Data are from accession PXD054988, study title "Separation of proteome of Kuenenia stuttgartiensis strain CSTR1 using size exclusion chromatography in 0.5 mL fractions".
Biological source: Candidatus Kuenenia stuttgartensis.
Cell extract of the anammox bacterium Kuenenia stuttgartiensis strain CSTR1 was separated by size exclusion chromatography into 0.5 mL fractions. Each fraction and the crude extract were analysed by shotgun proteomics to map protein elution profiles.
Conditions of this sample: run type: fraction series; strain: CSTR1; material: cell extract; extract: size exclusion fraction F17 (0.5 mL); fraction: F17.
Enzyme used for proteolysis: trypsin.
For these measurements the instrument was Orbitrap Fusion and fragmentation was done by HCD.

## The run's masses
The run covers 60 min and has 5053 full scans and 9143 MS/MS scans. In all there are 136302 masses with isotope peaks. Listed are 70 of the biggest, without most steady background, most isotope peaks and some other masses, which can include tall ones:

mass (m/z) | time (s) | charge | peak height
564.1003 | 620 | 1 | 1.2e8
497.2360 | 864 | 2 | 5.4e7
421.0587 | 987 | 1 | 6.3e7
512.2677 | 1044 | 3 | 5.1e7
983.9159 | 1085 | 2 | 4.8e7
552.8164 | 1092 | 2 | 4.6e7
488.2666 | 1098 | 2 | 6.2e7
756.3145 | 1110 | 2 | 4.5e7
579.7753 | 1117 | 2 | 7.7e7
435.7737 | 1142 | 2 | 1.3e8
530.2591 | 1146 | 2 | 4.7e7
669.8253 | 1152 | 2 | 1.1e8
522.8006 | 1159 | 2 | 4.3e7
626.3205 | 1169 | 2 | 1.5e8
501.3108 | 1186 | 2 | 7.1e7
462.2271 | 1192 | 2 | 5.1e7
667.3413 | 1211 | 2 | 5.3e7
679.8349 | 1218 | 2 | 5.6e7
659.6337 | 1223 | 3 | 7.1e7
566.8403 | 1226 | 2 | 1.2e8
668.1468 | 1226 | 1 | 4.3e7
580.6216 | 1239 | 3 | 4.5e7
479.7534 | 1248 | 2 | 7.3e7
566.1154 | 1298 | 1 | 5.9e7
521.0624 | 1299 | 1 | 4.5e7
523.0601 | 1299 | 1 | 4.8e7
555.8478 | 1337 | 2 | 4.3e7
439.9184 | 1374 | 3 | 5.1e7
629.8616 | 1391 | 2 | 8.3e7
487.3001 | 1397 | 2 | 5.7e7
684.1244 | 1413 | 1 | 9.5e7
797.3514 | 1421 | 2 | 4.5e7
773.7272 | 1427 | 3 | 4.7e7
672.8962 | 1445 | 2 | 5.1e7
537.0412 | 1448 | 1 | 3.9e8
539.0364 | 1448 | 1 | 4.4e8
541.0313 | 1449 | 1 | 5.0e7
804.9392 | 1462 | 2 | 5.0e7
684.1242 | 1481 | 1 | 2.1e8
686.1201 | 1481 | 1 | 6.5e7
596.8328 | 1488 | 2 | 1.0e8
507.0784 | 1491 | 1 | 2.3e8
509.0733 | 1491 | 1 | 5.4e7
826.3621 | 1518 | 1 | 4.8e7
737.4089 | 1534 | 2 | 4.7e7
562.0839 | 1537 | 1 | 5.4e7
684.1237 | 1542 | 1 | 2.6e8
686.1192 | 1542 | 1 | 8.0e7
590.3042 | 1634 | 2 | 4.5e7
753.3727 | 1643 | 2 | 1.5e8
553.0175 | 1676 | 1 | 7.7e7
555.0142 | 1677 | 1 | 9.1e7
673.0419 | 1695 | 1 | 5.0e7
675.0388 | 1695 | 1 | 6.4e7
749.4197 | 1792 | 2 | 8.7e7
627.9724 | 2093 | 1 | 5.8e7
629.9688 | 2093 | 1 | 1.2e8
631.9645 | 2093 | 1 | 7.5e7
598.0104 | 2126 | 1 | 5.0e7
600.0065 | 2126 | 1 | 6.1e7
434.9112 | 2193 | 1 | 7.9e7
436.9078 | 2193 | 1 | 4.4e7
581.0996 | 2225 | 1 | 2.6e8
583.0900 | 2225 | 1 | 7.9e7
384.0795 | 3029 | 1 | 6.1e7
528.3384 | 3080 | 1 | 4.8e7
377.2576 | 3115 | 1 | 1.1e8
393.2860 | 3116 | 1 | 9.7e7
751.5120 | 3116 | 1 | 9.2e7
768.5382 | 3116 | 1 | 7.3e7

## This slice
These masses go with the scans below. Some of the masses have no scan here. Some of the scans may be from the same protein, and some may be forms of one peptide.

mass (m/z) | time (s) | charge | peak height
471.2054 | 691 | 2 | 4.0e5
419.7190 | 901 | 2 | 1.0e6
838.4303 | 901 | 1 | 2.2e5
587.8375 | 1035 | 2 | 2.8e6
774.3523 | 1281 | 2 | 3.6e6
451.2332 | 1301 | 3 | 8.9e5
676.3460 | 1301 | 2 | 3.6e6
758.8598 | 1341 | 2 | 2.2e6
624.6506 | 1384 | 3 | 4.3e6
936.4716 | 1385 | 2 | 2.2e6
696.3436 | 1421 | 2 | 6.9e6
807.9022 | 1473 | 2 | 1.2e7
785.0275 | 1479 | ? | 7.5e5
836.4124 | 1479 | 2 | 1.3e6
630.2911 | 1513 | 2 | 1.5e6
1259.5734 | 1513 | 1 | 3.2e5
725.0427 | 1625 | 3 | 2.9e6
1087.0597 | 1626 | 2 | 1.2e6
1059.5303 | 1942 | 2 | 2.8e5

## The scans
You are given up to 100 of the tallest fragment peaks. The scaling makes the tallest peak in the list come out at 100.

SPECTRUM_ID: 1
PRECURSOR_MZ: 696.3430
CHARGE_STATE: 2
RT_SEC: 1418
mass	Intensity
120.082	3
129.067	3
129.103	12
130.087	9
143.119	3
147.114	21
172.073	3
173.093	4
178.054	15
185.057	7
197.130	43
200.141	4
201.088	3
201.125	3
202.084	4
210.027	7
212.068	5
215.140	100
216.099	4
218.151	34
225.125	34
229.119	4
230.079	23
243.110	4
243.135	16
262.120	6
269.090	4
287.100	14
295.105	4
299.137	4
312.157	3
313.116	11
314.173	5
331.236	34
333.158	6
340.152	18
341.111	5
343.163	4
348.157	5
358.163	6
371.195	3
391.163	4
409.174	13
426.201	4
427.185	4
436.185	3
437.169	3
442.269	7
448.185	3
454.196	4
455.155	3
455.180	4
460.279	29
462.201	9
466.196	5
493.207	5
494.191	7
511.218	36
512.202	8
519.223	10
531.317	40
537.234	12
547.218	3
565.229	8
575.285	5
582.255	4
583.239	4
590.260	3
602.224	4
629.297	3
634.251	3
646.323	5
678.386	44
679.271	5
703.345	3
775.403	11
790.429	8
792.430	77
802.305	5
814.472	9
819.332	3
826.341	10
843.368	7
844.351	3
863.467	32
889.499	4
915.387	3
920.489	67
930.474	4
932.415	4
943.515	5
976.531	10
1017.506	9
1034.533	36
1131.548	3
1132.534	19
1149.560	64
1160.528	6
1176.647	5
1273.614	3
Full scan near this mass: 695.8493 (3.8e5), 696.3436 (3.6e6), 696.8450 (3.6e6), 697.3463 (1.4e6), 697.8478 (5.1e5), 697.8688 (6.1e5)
Peak assignments:
y1: 147.114
y2: 218.151
y3: 331.236
y4: 460.279
y5: 531.317
y6: 678.386
y7: 792.430
y8: 863.467
y9: 920.489
y10: 1034.533
y11: 1149.560
y11^2+: 575.285
b2: 243.135
b3: 358.163
b9: 932.415
y1-H2O: 129.103
y1-NH3: 130.087
y2-H2O: 200.141
y2-NH3: 201.125
y4-H2O: 442.269
y7-NH3: 775.403
y10-NH3: 1017.506
y11-H2O: 1131.548
y11-NH3: 1132.534
b2-H2O: 225.125
b3-H2O: 340.152
b4-H2O: 454.196
b4-NH3: 455.180
b5-H2O: 511.218
b5-NH3: 512.202
b6-H2O: 582.255
b6-NH3: 583.239
b8-H2O: 843.368
b8-NH3: 844.351
b9-NH3: 915.387
a2: 215.140
int GA: 129.067
int NG: 172.073
int AE-CO: 173.093
int AE: 201.088
int DN-CO: 202.084
int LD: 229.119
int DN: 230.079
int NGA: 243.110
int NF: 262.120
int DNG: 287.100
int AEL: 314.173
int ANF: 333.158
int LDN: 343.163
int FAE: 348.157
int NFAE: 462.201
F immonium: 120.082
Sequence: ELDNGANFAELAK (confidence 99%)
From: PpiC domain-containing protein (kuste3099, Q1Q1H0, Kuenenia stuttgartiensis)

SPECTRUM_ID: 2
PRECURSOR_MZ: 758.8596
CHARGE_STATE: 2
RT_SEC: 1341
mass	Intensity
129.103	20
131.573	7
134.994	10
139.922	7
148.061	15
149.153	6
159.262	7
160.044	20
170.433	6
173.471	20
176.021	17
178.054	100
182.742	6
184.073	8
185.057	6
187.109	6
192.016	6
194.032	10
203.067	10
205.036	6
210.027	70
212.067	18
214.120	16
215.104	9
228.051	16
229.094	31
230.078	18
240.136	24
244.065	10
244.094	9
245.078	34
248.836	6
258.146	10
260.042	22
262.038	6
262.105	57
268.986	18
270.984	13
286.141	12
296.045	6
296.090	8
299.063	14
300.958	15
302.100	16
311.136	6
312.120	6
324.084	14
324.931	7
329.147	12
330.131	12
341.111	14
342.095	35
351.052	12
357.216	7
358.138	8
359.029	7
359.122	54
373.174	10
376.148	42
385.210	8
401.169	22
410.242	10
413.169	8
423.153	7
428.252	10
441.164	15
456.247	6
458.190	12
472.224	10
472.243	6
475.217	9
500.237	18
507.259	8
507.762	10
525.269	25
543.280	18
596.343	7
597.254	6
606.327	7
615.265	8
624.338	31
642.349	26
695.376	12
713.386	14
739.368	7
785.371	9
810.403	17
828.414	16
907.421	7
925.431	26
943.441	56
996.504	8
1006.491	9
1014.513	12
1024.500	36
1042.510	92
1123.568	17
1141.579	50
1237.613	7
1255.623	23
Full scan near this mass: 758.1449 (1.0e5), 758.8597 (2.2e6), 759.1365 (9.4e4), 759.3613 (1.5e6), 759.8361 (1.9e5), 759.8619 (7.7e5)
Peak assignments:
y1: 148.061
y2: 262.105
y3: 376.148
y4: 475.217
b2: 258.146
b4: 428.252
b5: 543.280
b6: 642.349
b7: 713.386
b8: 828.414
b9: 943.441
b9^2+: 472.224
b10: 1042.510
b11: 1141.579
b12: 1255.623
y2-H2O: 244.094
y2-NH3: 245.078
y3-H2O: 358.138
y3-NH3: 359.122
y4-NH3: 458.190
b2-H2O: 240.136
b4-H2O: 410.242
b5-H2O: 525.269
b6-H2O: 624.338
b7-H2O: 695.376
b8-H2O: 810.403
b9-H2O: 925.431
b10-H2O: 1024.500
b11-H2O: 1123.568
b12-H2O: 1237.613
a10: 1014.513
int DV-CO: 187.109
int VN: 214.120
int DV: 215.104
int NN: 229.094
int GLD: 286.141
int ADD: 302.100
int DDV: 330.131
int GLDV: 385.210
int DVAD: 401.169
Sequence: EKGLDVADDVVNNE (confidence 99%)
From: PpiC domain-containing protein (kuste3099, Q1Q1H0, Kuenenia stuttgartiensis)

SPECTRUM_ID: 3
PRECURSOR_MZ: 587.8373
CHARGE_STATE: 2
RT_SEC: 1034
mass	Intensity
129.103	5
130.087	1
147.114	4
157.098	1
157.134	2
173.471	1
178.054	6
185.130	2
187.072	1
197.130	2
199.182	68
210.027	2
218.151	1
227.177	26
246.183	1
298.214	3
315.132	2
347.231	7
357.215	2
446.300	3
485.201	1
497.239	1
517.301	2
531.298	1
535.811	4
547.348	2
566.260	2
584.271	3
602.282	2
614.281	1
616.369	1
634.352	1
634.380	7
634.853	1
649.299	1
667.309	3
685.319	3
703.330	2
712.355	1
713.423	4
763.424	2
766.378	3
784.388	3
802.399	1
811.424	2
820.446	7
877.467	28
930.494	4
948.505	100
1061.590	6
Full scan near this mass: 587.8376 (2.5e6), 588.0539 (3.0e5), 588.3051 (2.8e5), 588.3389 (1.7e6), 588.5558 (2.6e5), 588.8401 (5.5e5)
Peak assignments: no ion series assigned
Sequence: no peptide assigned

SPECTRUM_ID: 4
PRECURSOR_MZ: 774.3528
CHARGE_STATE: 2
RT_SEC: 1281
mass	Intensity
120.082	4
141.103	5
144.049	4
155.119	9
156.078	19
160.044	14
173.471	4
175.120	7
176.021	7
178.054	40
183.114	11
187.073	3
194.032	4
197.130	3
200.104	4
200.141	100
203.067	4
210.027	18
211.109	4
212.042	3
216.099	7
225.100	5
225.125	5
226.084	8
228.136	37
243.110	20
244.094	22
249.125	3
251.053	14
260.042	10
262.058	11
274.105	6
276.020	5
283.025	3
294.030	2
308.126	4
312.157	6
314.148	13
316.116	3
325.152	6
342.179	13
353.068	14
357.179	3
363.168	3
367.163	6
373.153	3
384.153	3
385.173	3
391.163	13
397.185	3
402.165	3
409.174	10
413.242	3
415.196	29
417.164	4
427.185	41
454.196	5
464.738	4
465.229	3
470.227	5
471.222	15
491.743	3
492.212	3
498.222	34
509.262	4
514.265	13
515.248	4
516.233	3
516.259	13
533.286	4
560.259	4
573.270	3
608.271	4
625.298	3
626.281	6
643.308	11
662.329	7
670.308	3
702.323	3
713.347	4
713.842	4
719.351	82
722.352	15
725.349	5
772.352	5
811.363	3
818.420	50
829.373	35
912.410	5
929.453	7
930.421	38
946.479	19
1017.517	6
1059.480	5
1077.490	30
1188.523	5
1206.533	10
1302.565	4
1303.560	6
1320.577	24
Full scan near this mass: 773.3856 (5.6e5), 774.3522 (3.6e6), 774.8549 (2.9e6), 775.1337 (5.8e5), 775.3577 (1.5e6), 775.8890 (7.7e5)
Peak assignments:
y1: 156.078
y2: 243.110
y3: 314.148
y4: 415.196
y5: 514.265
y6: 643.308
y7: 772.352
y8: 829.373
y9: 930.421
y10: 1077.490
y11: 1206.533
y12: 1320.577
b2: 228.136
b3: 342.179
b4: 471.222
y2-H2O: 225.100
y4-H2O: 397.185
y6-H2O: 625.298
y8-H2O: 811.363
y9-H2O: 912.410
y10-H2O: 1059.480
y11-H2O: 1188.523
y12-H2O: 1302.565
y12-NH3: 1303.560
b2-NH3: 211.109
b3-NH3: 325.152
b4-NH3: 454.196
a2: 200.141
int GE: 187.073
int NE-CO: 216.099
int NE-H2O: 226.084
int NE: 244.094
int FT: 249.125
int GEE: 316.116
int INE: 357.179
int NEF-H2O: 373.153
int NEF: 391.163
int TGEE: 417.164
int NEFT: 492.212
F immonium: 120.082
Sequence: NINEFTGEEVTASH (confidence 99%)
From: PpiC domain-containing protein (kuste3099, Q1Q1H0, Kuenenia stuttgartiensis)

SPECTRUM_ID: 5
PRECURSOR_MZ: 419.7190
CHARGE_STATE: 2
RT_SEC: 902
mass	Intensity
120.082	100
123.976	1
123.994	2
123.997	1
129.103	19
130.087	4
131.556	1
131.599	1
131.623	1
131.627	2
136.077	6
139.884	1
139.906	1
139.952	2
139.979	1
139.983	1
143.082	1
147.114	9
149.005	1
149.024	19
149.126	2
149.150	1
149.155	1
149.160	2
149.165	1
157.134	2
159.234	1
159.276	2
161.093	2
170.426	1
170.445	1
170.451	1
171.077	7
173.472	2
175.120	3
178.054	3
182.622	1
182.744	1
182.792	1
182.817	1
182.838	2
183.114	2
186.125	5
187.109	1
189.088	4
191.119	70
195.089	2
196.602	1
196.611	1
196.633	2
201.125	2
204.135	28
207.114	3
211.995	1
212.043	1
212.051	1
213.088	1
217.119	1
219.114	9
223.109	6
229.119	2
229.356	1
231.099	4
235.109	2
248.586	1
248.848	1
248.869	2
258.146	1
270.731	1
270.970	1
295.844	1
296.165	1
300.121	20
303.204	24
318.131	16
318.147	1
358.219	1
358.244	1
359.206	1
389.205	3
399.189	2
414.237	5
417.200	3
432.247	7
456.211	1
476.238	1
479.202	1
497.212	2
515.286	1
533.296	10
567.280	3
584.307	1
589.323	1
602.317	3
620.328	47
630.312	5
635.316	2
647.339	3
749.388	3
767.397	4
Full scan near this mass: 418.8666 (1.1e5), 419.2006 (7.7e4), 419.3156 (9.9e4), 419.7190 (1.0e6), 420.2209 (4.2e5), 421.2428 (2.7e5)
Peak assignments:
y1: 147.114
y2: 204.135
y3: 303.204
y4: 432.247
y5: 533.296
y6: 620.328
y7: 767.397
b2: 219.114
y1-H2O: 129.103
y1-NH3: 130.087
y2-H2O: 186.125
y2-NH3: 187.109
y4-H2O: 414.237
y5-H2O: 515.286
y5-H2O^2+: 258.146
y6-H2O: 602.317
y7-H2O: 749.388
a2: 191.119
int ST-CO: 161.093
int ST-H2O: 171.077
int ST: 189.088
int EV-CO: 201.125
int FS-CO: 207.114
int TE-H2O: 213.088
int EV: 229.119
int TE: 231.099
int FS: 235.109
int STE-H2O: 300.121
int STE: 318.131
int STEV: 417.200
F immonium: 120.082
Sequence: AFSTEVGK (confidence 99%)
From: PpiC domain-containing protein (kuste3099, Q1Q1H0, Kuenenia stuttgartiensis)

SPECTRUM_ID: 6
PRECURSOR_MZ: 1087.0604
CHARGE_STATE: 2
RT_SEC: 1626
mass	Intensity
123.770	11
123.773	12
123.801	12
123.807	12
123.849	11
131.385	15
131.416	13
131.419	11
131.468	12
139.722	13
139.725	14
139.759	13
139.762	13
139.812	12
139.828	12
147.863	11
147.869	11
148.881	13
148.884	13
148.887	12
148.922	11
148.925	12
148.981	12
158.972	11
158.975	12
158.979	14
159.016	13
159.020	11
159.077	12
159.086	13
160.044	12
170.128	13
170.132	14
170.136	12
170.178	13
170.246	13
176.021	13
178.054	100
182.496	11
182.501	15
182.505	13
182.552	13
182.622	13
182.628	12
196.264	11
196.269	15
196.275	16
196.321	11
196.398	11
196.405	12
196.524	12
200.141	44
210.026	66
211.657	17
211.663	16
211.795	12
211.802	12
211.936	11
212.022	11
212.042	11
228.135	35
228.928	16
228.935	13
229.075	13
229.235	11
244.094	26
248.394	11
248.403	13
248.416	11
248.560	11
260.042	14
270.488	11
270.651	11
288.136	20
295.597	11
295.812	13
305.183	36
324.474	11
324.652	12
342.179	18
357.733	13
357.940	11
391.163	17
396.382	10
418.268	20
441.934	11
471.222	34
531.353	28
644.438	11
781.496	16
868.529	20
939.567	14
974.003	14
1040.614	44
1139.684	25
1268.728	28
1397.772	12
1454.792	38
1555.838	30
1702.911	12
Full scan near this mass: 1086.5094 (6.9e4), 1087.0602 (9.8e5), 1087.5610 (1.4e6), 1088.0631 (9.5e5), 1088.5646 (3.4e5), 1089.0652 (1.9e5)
Against scan 4, the neutral mass is about 625.42 Da heavier. The peaks in common include scan 4's b2, b3 and b4. Shifted by that mass: scan 4's y1 to 781.496 (y7 here), y2 to 868.529 (y8 here), y3 to 939.567 (y9 here), y4 to 1040.614 (y10 here), y5 to 1139.684 (y11 here).
Peak assignments:
y3: 305.183
y4: 418.268
y5: 531.353
y6: 644.438
y7: 781.496
y8: 868.529
y9: 939.567
y10: 1040.614
y11: 1139.684
y12: 1268.728
y13: 1397.772
y14: 1454.792
y15: 1555.838
y16: 1702.911
b2: 228.135
b3: 342.179
b4: 471.222
a2: 200.141
int NEF: 391.163
Sequence: NINEFTGEEVTASHILIGTK (confidence 99%)
From: PpiC domain-containing protein (kuste3099, Q1Q1H0, Kuenenia stuttgartiensis)

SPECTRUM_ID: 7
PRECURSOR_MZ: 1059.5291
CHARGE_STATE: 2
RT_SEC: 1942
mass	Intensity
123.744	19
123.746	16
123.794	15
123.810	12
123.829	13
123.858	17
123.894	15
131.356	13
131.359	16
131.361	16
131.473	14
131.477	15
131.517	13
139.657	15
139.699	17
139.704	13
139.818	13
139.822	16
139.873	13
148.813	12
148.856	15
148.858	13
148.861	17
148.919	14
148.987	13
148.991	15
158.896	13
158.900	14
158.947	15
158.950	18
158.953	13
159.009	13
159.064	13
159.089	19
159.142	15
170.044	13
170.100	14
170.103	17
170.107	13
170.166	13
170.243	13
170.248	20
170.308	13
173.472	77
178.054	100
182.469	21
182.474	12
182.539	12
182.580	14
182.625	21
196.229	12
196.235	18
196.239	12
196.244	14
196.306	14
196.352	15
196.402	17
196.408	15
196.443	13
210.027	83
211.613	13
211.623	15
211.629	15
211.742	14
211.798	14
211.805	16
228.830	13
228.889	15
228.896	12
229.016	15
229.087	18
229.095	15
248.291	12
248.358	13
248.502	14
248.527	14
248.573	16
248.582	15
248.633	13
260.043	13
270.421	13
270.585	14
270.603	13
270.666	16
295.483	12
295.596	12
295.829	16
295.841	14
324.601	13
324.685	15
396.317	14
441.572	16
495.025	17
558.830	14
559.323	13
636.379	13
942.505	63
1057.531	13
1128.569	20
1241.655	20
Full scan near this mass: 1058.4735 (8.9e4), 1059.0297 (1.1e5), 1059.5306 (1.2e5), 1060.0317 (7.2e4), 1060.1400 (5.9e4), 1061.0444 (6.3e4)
Peak assignments:
y9: 942.505
y10: 1057.531
y11: 1128.569
y12: 1241.655
Sequence: YNELENLLADPQVIADSGR selected as M+1 (confidence 60%)
From: Peptide chain release factor 1 (RF1, Q1Q233, Kuenenia stuttgartiensis), if the peptide is right

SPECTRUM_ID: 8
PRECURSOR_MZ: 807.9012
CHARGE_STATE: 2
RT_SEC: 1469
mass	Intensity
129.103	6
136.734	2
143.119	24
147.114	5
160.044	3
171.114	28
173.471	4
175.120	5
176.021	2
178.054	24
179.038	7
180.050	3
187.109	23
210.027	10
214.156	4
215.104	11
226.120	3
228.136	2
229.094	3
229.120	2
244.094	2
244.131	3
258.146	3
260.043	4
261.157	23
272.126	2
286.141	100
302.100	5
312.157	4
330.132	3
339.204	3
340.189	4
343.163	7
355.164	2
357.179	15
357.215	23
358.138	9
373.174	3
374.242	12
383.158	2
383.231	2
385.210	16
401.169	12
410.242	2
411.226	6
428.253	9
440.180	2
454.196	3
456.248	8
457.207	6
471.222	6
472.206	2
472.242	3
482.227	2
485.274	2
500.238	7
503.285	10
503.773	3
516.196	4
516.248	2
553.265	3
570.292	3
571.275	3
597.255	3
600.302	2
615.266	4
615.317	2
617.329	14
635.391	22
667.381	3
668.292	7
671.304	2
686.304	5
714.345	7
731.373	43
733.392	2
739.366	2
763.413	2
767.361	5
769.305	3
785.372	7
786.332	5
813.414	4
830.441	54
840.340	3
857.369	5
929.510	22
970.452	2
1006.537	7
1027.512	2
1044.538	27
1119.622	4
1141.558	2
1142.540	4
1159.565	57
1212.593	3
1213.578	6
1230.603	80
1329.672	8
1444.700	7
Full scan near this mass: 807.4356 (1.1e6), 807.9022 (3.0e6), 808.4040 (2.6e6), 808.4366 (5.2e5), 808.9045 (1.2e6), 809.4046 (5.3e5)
Peak assignments:
y1: 147.114
y2: 261.157
y3: 374.242
y4: 503.285
y5: 617.329
y6: 731.373
y7: 830.441
y8: 929.510
y9: 1044.538
y10: 1159.565
y11: 1230.603
y12: 1329.672
y13: 1444.700
b2: 171.114
b3: 286.141
b4: 385.210
b5: 456.248
b6: 571.275
b7: 686.304
b8: 785.372
y1-H2O: 129.103
y2-NH3: 244.131
y3-NH3: 357.215
y4-H2O: 485.274
y5-NH3: 600.302
y6-NH3: 714.345
y7-NH3: 813.414
y9-NH3: 1027.512
y10-H2O: 1141.558
y10-NH3: 1142.540
y11-H2O: 1212.593
y11-NH3: 1213.578
b6-H2O: 553.265
b7-H2O: 668.292
b8-H2O: 767.361
a2: 143.119
a3: 258.146
a5: 428.253
int DV-CO: 187.109
int DV: 215.104
int IN: 228.136
int NN: 229.094
int LD: 229.120
int NE: 244.094
int ADD: 302.100
int DDV: 330.132
int NEI: 357.179
int NNE: 358.138
int DVAD: 401.169
int VNNE: 457.207
int NNEI: 471.222
Sequence: GLDVADDVVNNEINK (confidence 99%)
From: PpiC domain-containing protein (kuste3099, Q1Q1H0, Kuenenia stuttgartiensis)

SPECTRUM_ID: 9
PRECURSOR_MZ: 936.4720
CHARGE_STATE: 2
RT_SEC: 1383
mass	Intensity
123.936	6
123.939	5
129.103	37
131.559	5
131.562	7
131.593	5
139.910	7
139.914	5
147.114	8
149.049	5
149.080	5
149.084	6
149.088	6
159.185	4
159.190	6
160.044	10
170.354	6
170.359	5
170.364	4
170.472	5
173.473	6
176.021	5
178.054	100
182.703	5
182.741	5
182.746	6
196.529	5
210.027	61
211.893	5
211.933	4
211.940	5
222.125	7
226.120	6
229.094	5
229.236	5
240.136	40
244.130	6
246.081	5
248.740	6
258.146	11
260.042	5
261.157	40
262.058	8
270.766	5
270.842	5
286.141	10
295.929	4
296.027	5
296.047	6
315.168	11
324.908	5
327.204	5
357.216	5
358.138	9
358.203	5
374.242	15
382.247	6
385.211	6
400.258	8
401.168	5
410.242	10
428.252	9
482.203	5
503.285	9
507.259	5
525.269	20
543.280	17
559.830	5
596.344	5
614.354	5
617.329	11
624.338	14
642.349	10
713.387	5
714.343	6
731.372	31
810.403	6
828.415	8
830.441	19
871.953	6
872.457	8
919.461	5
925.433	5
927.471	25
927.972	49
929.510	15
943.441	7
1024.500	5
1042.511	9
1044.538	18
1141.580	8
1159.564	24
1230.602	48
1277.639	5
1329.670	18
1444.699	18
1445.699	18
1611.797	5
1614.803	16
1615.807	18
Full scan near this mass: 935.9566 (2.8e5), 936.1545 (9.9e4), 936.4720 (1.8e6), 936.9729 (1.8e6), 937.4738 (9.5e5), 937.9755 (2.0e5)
Relative to scan 8, the neutral mass is about 257.14 Da heavier. The peaks in common include that scan's y6, y7, y8, y9, y10, y11, y12 and y13. Shifted by that mass: that scan's b2 to 428.252 (b4 here), b3 to 543.280 (b5 here), b4 to 642.349 (b6 here), b5 to 713.387 (b7 here), b6 to 828.415 (b8 here).
Peak assignments:
y1: 147.114
y2: 261.157
y3: 374.242
y4: 503.285
y5: 617.329
y6: 731.372
y7: 830.441
y8: 929.510
y9: 1044.538
y10: 1159.564
y11: 1230.602
y12: 1329.670
y13: 1444.699
y15: 1614.803
y16^2+: 871.953
b2: 258.146
b3: 315.168
b4: 428.252
b5: 543.280
b6: 642.349
b7: 713.387
b8: 828.415
b9: 943.441
b10: 1042.511
b11: 1141.580
b15: 1611.797
y1-H2O: 129.103
y2-NH3: 244.130
y3-NH3: 357.216
y6-NH3: 714.343
b2-H2O: 240.136
b4-H2O: 410.242
b5-H2O: 525.269
b6-H2O: 624.338
b8-H2O: 810.403
b9-H2O: 925.433
b10-H2O: 1024.500
a4: 400.258
a6: 614.354
precursor-H2O^2+: 927.471
int NN: 229.094
int GLD: 286.141
int NNE: 358.138
int GLDV: 385.211
int DVAD: 401.168
y16^2+ isotope: 872.457
precursor-H2O^2+ isotope: 927.972
y13 isotope: 1445.699
y15 isotope: 1615.807
Sequence: EKGLDVADDVVNNEINK (confidence 99%)
From: PpiC domain-containing protein (kuste3099, Q1Q1H0, Kuenenia stuttgartiensis)

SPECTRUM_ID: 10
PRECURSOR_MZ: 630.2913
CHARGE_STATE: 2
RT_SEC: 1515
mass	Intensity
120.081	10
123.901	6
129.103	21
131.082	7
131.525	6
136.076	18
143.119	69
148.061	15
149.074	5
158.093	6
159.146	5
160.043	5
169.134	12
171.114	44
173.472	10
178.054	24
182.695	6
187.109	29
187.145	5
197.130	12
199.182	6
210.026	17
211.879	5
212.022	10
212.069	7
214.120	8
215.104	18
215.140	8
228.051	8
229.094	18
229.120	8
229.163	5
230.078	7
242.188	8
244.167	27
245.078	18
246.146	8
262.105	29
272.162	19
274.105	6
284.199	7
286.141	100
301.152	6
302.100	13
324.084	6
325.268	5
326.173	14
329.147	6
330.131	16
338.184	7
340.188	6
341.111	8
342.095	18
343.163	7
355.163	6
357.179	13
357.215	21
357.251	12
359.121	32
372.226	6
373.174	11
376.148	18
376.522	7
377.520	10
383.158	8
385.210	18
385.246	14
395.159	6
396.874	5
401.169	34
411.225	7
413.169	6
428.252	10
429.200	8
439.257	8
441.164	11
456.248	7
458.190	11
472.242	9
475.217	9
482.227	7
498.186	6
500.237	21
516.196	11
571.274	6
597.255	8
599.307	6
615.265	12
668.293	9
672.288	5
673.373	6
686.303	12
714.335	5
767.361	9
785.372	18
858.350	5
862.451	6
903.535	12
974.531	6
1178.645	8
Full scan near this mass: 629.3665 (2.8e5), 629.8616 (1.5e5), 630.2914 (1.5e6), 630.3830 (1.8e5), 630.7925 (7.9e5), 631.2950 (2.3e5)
Relative to scan 2, the neutral mass is about 257.14 Da lighter. The peaks in common include that scan's y1, y2, y3 and y4. Moved by the same mass: that scan's b4 to 171.114 (b2 here), b5 to 286.141 (b3 here), b6 to 385.210 (b4 here), b7 to 456.248 (b5 here), b8 to 571.274 (b6 here).
Peak assignments:
y1: 148.061
y2: 262.105
y3: 376.148
y4: 475.217
b2: 171.114
b3: 286.141
b4: 385.210
b5: 456.248
b6: 571.274
b7: 686.303
b8: 785.372
y2-NH3: 245.078
y3-NH3: 359.121
y4-NH3: 458.190
y6-NH3: 672.288
y8-NH3: 858.350
b7-H2O: 668.293
b8-H2O: 767.361
a2: 143.119
a4: 357.215
a5: 428.252
int ADD: 302.100
int DDV: 330.131
int DVAD: 401.169
int DDVV: 429.200
Sequence: GLDVADDVVNNE (confidence 99%)
From: PpiC domain-containing protein (kuste3099, Q1Q1H0, Kuenenia stuttgartiensis)

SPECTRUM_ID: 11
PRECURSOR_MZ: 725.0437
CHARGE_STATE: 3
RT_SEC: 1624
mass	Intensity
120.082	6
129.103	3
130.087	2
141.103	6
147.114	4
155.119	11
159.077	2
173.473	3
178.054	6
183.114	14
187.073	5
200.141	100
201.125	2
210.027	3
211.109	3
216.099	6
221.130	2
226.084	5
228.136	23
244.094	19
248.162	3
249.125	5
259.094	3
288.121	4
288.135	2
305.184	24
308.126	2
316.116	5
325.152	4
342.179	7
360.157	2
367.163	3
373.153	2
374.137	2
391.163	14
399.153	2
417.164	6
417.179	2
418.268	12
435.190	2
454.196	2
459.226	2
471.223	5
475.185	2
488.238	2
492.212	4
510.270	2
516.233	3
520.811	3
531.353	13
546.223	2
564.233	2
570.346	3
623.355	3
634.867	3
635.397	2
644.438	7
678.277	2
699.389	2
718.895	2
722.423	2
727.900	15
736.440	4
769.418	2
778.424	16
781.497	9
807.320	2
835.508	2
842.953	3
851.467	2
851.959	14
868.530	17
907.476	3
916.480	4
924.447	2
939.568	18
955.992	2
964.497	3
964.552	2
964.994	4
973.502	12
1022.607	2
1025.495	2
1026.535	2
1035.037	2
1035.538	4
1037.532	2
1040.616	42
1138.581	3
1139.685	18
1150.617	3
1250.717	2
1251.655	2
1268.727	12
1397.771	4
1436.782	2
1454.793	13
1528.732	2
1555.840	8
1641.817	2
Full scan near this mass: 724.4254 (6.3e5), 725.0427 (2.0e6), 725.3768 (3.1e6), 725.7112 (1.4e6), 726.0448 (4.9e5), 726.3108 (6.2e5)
Same neutral mass as scan 6, in a different charge state and at about the same time. Recurring here: that scan's y8, y9, y10, y11, y12, y13, y14 and y15.
Peak assignments:
y1: 147.114
y2: 248.162
y3: 305.184
y4: 418.268
y5: 531.353
y6: 644.438
y7: 781.497
y8: 868.530
y9: 939.568
y10: 1040.616
y10^2+: 520.811
y11: 1139.685
y11^2+: 570.346
y12: 1268.727
y12^2+: 634.867
y13: 1397.771
y13^2+: 699.389
y14: 1454.793
y14^2+: 727.900
y15: 1555.840
y15^2+: 778.424
y16^2+: 851.959
y17^2+: 916.480
y18^2+: 973.502
b2: 228.136
b3: 342.179
b4: 471.223
y1-H2O: 129.103
y1-NH3: 130.087
y4-NH3^2+: 201.125
y10-H2O: 1022.607
y12-H2O: 1250.717
y14-H2O: 1436.782
y14-H2O^2+: 718.895
y15-H2O^2+: 769.418
y16-H2O^2+: 842.953
y17-H2O^2+: 907.476
y18-H2O^2+: 964.497
y18-NH3^2+: 964.994
b2-NH3: 211.109
b3-NH3: 325.152
b4-NH3: 454.196
a2: 200.141
int TG: 159.077
int GE: 187.073
int NE-CO: 216.099
int FT-CO: 221.130
int NE-H2O: 226.084
int NE: 244.094
int FT: 249.125
int EE: 259.094
int TGE: 288.121
int GEE: 316.116
int NEF-H2O: 373.153
int NEF: 391.163
int TGEE: 417.164
int EFTG: 435.190
int NEFT: 492.212
F immonium: 120.082
Sequence: NINEFTGEEVTASHILIGTK (confidence 99%)
From: PpiC domain-containing protein (kuste3099, Q1Q1H0, Kuenenia stuttgartiensis)

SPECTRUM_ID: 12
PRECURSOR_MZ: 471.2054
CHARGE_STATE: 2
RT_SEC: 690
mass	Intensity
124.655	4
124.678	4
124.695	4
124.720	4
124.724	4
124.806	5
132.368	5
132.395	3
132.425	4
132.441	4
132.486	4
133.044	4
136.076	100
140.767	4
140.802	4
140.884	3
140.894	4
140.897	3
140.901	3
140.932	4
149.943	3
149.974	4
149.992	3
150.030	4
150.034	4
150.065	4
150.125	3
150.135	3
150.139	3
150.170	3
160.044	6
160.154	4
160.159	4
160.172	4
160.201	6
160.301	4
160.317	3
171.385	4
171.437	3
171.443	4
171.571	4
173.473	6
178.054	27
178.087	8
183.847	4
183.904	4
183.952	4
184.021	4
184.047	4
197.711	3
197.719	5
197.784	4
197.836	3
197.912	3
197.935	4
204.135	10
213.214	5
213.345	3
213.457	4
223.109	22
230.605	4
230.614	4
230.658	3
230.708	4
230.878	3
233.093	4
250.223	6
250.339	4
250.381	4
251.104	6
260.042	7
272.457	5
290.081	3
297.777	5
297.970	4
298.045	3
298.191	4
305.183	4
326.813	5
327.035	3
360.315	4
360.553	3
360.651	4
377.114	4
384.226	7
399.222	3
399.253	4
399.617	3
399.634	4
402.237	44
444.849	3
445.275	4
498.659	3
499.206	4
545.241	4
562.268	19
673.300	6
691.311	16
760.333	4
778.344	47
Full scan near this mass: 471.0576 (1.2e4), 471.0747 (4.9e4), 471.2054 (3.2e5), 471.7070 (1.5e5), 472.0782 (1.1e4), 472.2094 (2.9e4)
Peak assignments:
y2: 204.135
y3: 305.183
y4: 402.237
y5: 562.268
y6: 691.311
y7: 778.344
b2: 251.104
y4-H2O: 384.226
y5-NH3: 545.241
y6-H2O: 673.300
y7-H2O: 760.333
b2-H2O: 233.093
a2: 223.109
int EC[Carbamidomethyl]: 290.081
int SEC[Carbamidomethyl]: 377.114
C(cam) immonium: 133.044
Y immonium: 136.076
Sequence: YSEC[Carbamidomethyl]PTGK (confidence 99%)
From: PpiC domain-containing protein (kuste3099, Q1Q1H0, Kuenenia stuttgartiensis)

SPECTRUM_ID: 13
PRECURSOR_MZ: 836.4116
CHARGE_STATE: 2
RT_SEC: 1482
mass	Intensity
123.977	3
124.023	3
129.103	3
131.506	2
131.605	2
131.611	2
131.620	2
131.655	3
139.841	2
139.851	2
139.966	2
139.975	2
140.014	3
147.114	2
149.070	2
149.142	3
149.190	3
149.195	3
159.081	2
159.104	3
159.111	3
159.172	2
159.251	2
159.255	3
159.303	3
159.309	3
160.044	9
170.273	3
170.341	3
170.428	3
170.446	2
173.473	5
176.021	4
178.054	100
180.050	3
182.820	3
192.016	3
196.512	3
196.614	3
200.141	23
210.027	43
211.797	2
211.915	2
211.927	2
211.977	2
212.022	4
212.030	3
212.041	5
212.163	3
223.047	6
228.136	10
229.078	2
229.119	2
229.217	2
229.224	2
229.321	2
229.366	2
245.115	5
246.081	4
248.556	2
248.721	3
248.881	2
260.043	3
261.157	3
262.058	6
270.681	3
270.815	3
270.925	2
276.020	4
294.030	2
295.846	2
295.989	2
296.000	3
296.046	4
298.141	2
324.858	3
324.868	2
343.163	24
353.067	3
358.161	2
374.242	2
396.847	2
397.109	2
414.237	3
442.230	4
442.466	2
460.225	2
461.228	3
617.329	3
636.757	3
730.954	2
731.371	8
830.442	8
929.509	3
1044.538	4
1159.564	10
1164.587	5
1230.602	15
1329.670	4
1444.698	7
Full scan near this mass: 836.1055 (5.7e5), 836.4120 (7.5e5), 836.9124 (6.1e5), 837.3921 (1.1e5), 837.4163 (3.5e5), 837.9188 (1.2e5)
Compared with scan 8, the neutral mass is about 57.02 Da heavier. The peaks in common include that scan's y6, y7, y8, y9, y10, y11, y12 and y13. Moved by the same mass: scan 8's b2 to 228.136, b3 to 343.163, b4 to 442.230.
Peak assignments:
y1: 147.114
y2: 261.157
y3: 374.242
y5: 617.329
y6: 731.371
y7: 830.442
y8: 929.509
y9: 1044.538
y10: 1159.564
y11: 1230.602
y12: 1329.670
y13: 1444.698
b2: 228.136
b3: 343.163
b4: 442.230
y1-H2O: 129.103
a2: 200.141
a4: 414.237
Sequence: [Carbamidomethyl]-GLDVADDVVNNEINK (confidence 75%)
From: PpiC domain-containing protein (kuste3099, Q1Q1H0, Kuenenia stuttgartiensis), if the peptide is right

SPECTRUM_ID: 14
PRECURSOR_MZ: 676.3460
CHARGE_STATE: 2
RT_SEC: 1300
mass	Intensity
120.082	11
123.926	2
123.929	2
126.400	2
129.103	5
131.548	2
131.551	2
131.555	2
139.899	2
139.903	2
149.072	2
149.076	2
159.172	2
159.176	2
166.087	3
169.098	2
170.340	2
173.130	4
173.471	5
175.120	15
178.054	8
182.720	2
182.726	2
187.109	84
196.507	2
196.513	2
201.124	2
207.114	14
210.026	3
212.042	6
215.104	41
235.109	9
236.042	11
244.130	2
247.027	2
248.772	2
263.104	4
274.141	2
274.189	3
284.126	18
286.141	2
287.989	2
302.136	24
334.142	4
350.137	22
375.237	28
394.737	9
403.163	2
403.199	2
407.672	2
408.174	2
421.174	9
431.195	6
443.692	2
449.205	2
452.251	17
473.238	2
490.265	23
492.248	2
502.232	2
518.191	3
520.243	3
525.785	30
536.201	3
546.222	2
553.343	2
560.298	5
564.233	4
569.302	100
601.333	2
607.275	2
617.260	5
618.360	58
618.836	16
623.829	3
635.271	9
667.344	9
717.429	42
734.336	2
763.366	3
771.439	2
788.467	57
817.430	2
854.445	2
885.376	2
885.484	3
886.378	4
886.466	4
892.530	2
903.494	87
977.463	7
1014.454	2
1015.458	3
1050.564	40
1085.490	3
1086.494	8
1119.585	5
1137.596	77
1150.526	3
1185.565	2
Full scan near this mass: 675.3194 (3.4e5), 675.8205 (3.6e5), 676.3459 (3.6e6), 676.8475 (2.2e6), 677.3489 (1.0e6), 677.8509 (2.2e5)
Peak assignments:
y1: 175.120
y2: 274.189
y3: 375.237
y4: 490.265
y5: 618.360
y6: 717.429
y7: 788.467
y7^2+: 394.737
y8: 903.494
y8^2+: 452.251
y9: 1050.564
y9^2+: 525.785
y10: 1137.596
y10^2+: 569.302
y11^2+: 618.836
b2: 215.104
b3: 302.136
b4: 449.205
b5: 564.233
b6: 635.271
b7: 734.336
b9: 977.463
y4-NH3: 473.238
y5-NH3: 601.333
y7-NH3: 771.439
y8-H2O: 885.484
y8-NH3: 886.466
y10-H2O: 1119.585
y10-H2O^2+: 560.298
b3-H2O: 284.126
b4-H2O: 431.195
b5-H2O: 546.222
b6-H2O: 617.260
a2: 187.109
a3: 274.141
a6: 607.275
precursor-H2O^2+: 667.344
int TV-CO: 173.130
int TV: 201.124
int SF-CO: 207.114
int SF: 235.109
int KD: 244.130
int FD: 263.104
int DAV: 286.141
int FDA: 334.142
int SFD: 350.137
int SFDA: 421.174
F immonium: 120.082
Sequence: DVSFDAVKDTVR (confidence 99%)
From: PpiC domain-containing protein (kuste3099, Q1Q1H0, Kuenenia stuttgartiensis)

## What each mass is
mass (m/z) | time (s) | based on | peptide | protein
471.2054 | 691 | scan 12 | YSEC[Carbamidomethyl]PTGK | PpiC domain-containing protein (Q1Q1H0)
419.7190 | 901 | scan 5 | AFSTEVGK | PpiC domain-containing protein (Q1Q1H0)
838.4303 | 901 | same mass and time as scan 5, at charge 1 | AFSTEVGK | PpiC domain-containing protein (Q1Q1H0)
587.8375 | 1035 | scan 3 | unknown | -
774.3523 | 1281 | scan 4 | NINEFTGEEVTASH | PpiC domain-containing protein (Q1Q1H0)
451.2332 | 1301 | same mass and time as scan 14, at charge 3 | DVSFDAVKDTVR | PpiC domain-containing protein (Q1Q1H0)
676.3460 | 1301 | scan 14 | DVSFDAVKDTVR | PpiC domain-containing protein (Q1Q1H0)
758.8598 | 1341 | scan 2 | EKGLDVADDVVNNE | PpiC domain-containing protein (Q1Q1H0)
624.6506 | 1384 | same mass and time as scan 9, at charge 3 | EKGLDVADDVVNNEINK | PpiC domain-containing protein (Q1Q1H0)
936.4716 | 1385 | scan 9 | EKGLDVADDVVNNEINK | PpiC domain-containing protein (Q1Q1H0)
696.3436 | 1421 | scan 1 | ELDNGANFAELAK | PpiC domain-containing protein (Q1Q1H0)
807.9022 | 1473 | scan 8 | GLDVADDVVNNEINK | PpiC domain-containing protein (Q1Q1H0)
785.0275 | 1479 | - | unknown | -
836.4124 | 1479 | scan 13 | [Carbamidomethyl]-GLDVADDVVNNEINK (uncertain) | PpiC domain-containing protein (Q1Q1H0), if the peptide is right
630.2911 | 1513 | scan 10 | GLDVADDVVNNE | PpiC domain-containing protein (Q1Q1H0)
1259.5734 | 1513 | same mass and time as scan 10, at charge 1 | GLDVADDVVNNE | PpiC domain-containing protein (Q1Q1H0)
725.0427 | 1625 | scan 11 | NINEFTGEEVTASHILIGTK | PpiC domain-containing protein (Q1Q1H0)
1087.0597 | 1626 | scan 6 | NINEFTGEEVTASHILIGTK | PpiC domain-containing protein (Q1Q1H0)
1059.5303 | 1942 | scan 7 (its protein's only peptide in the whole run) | YNELENLLADPQVIADSGR selected as M+1 (uncertain) | RF1, if the peptide is right (rests on one peptide)

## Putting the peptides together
- Scans 1, 2, 4, 5, 6, 8, 9, 10, 11, 12 and 14: 10 peptides of PpiC domain-containing protein (kuste3099, Q1Q1H0, Kuenenia stuttgartiensis). These scans cover residues 197-213, 273-292, 313-325, 327-334, 356-363 and 387-398 of its 424 residues. Scan 13 may belong here too.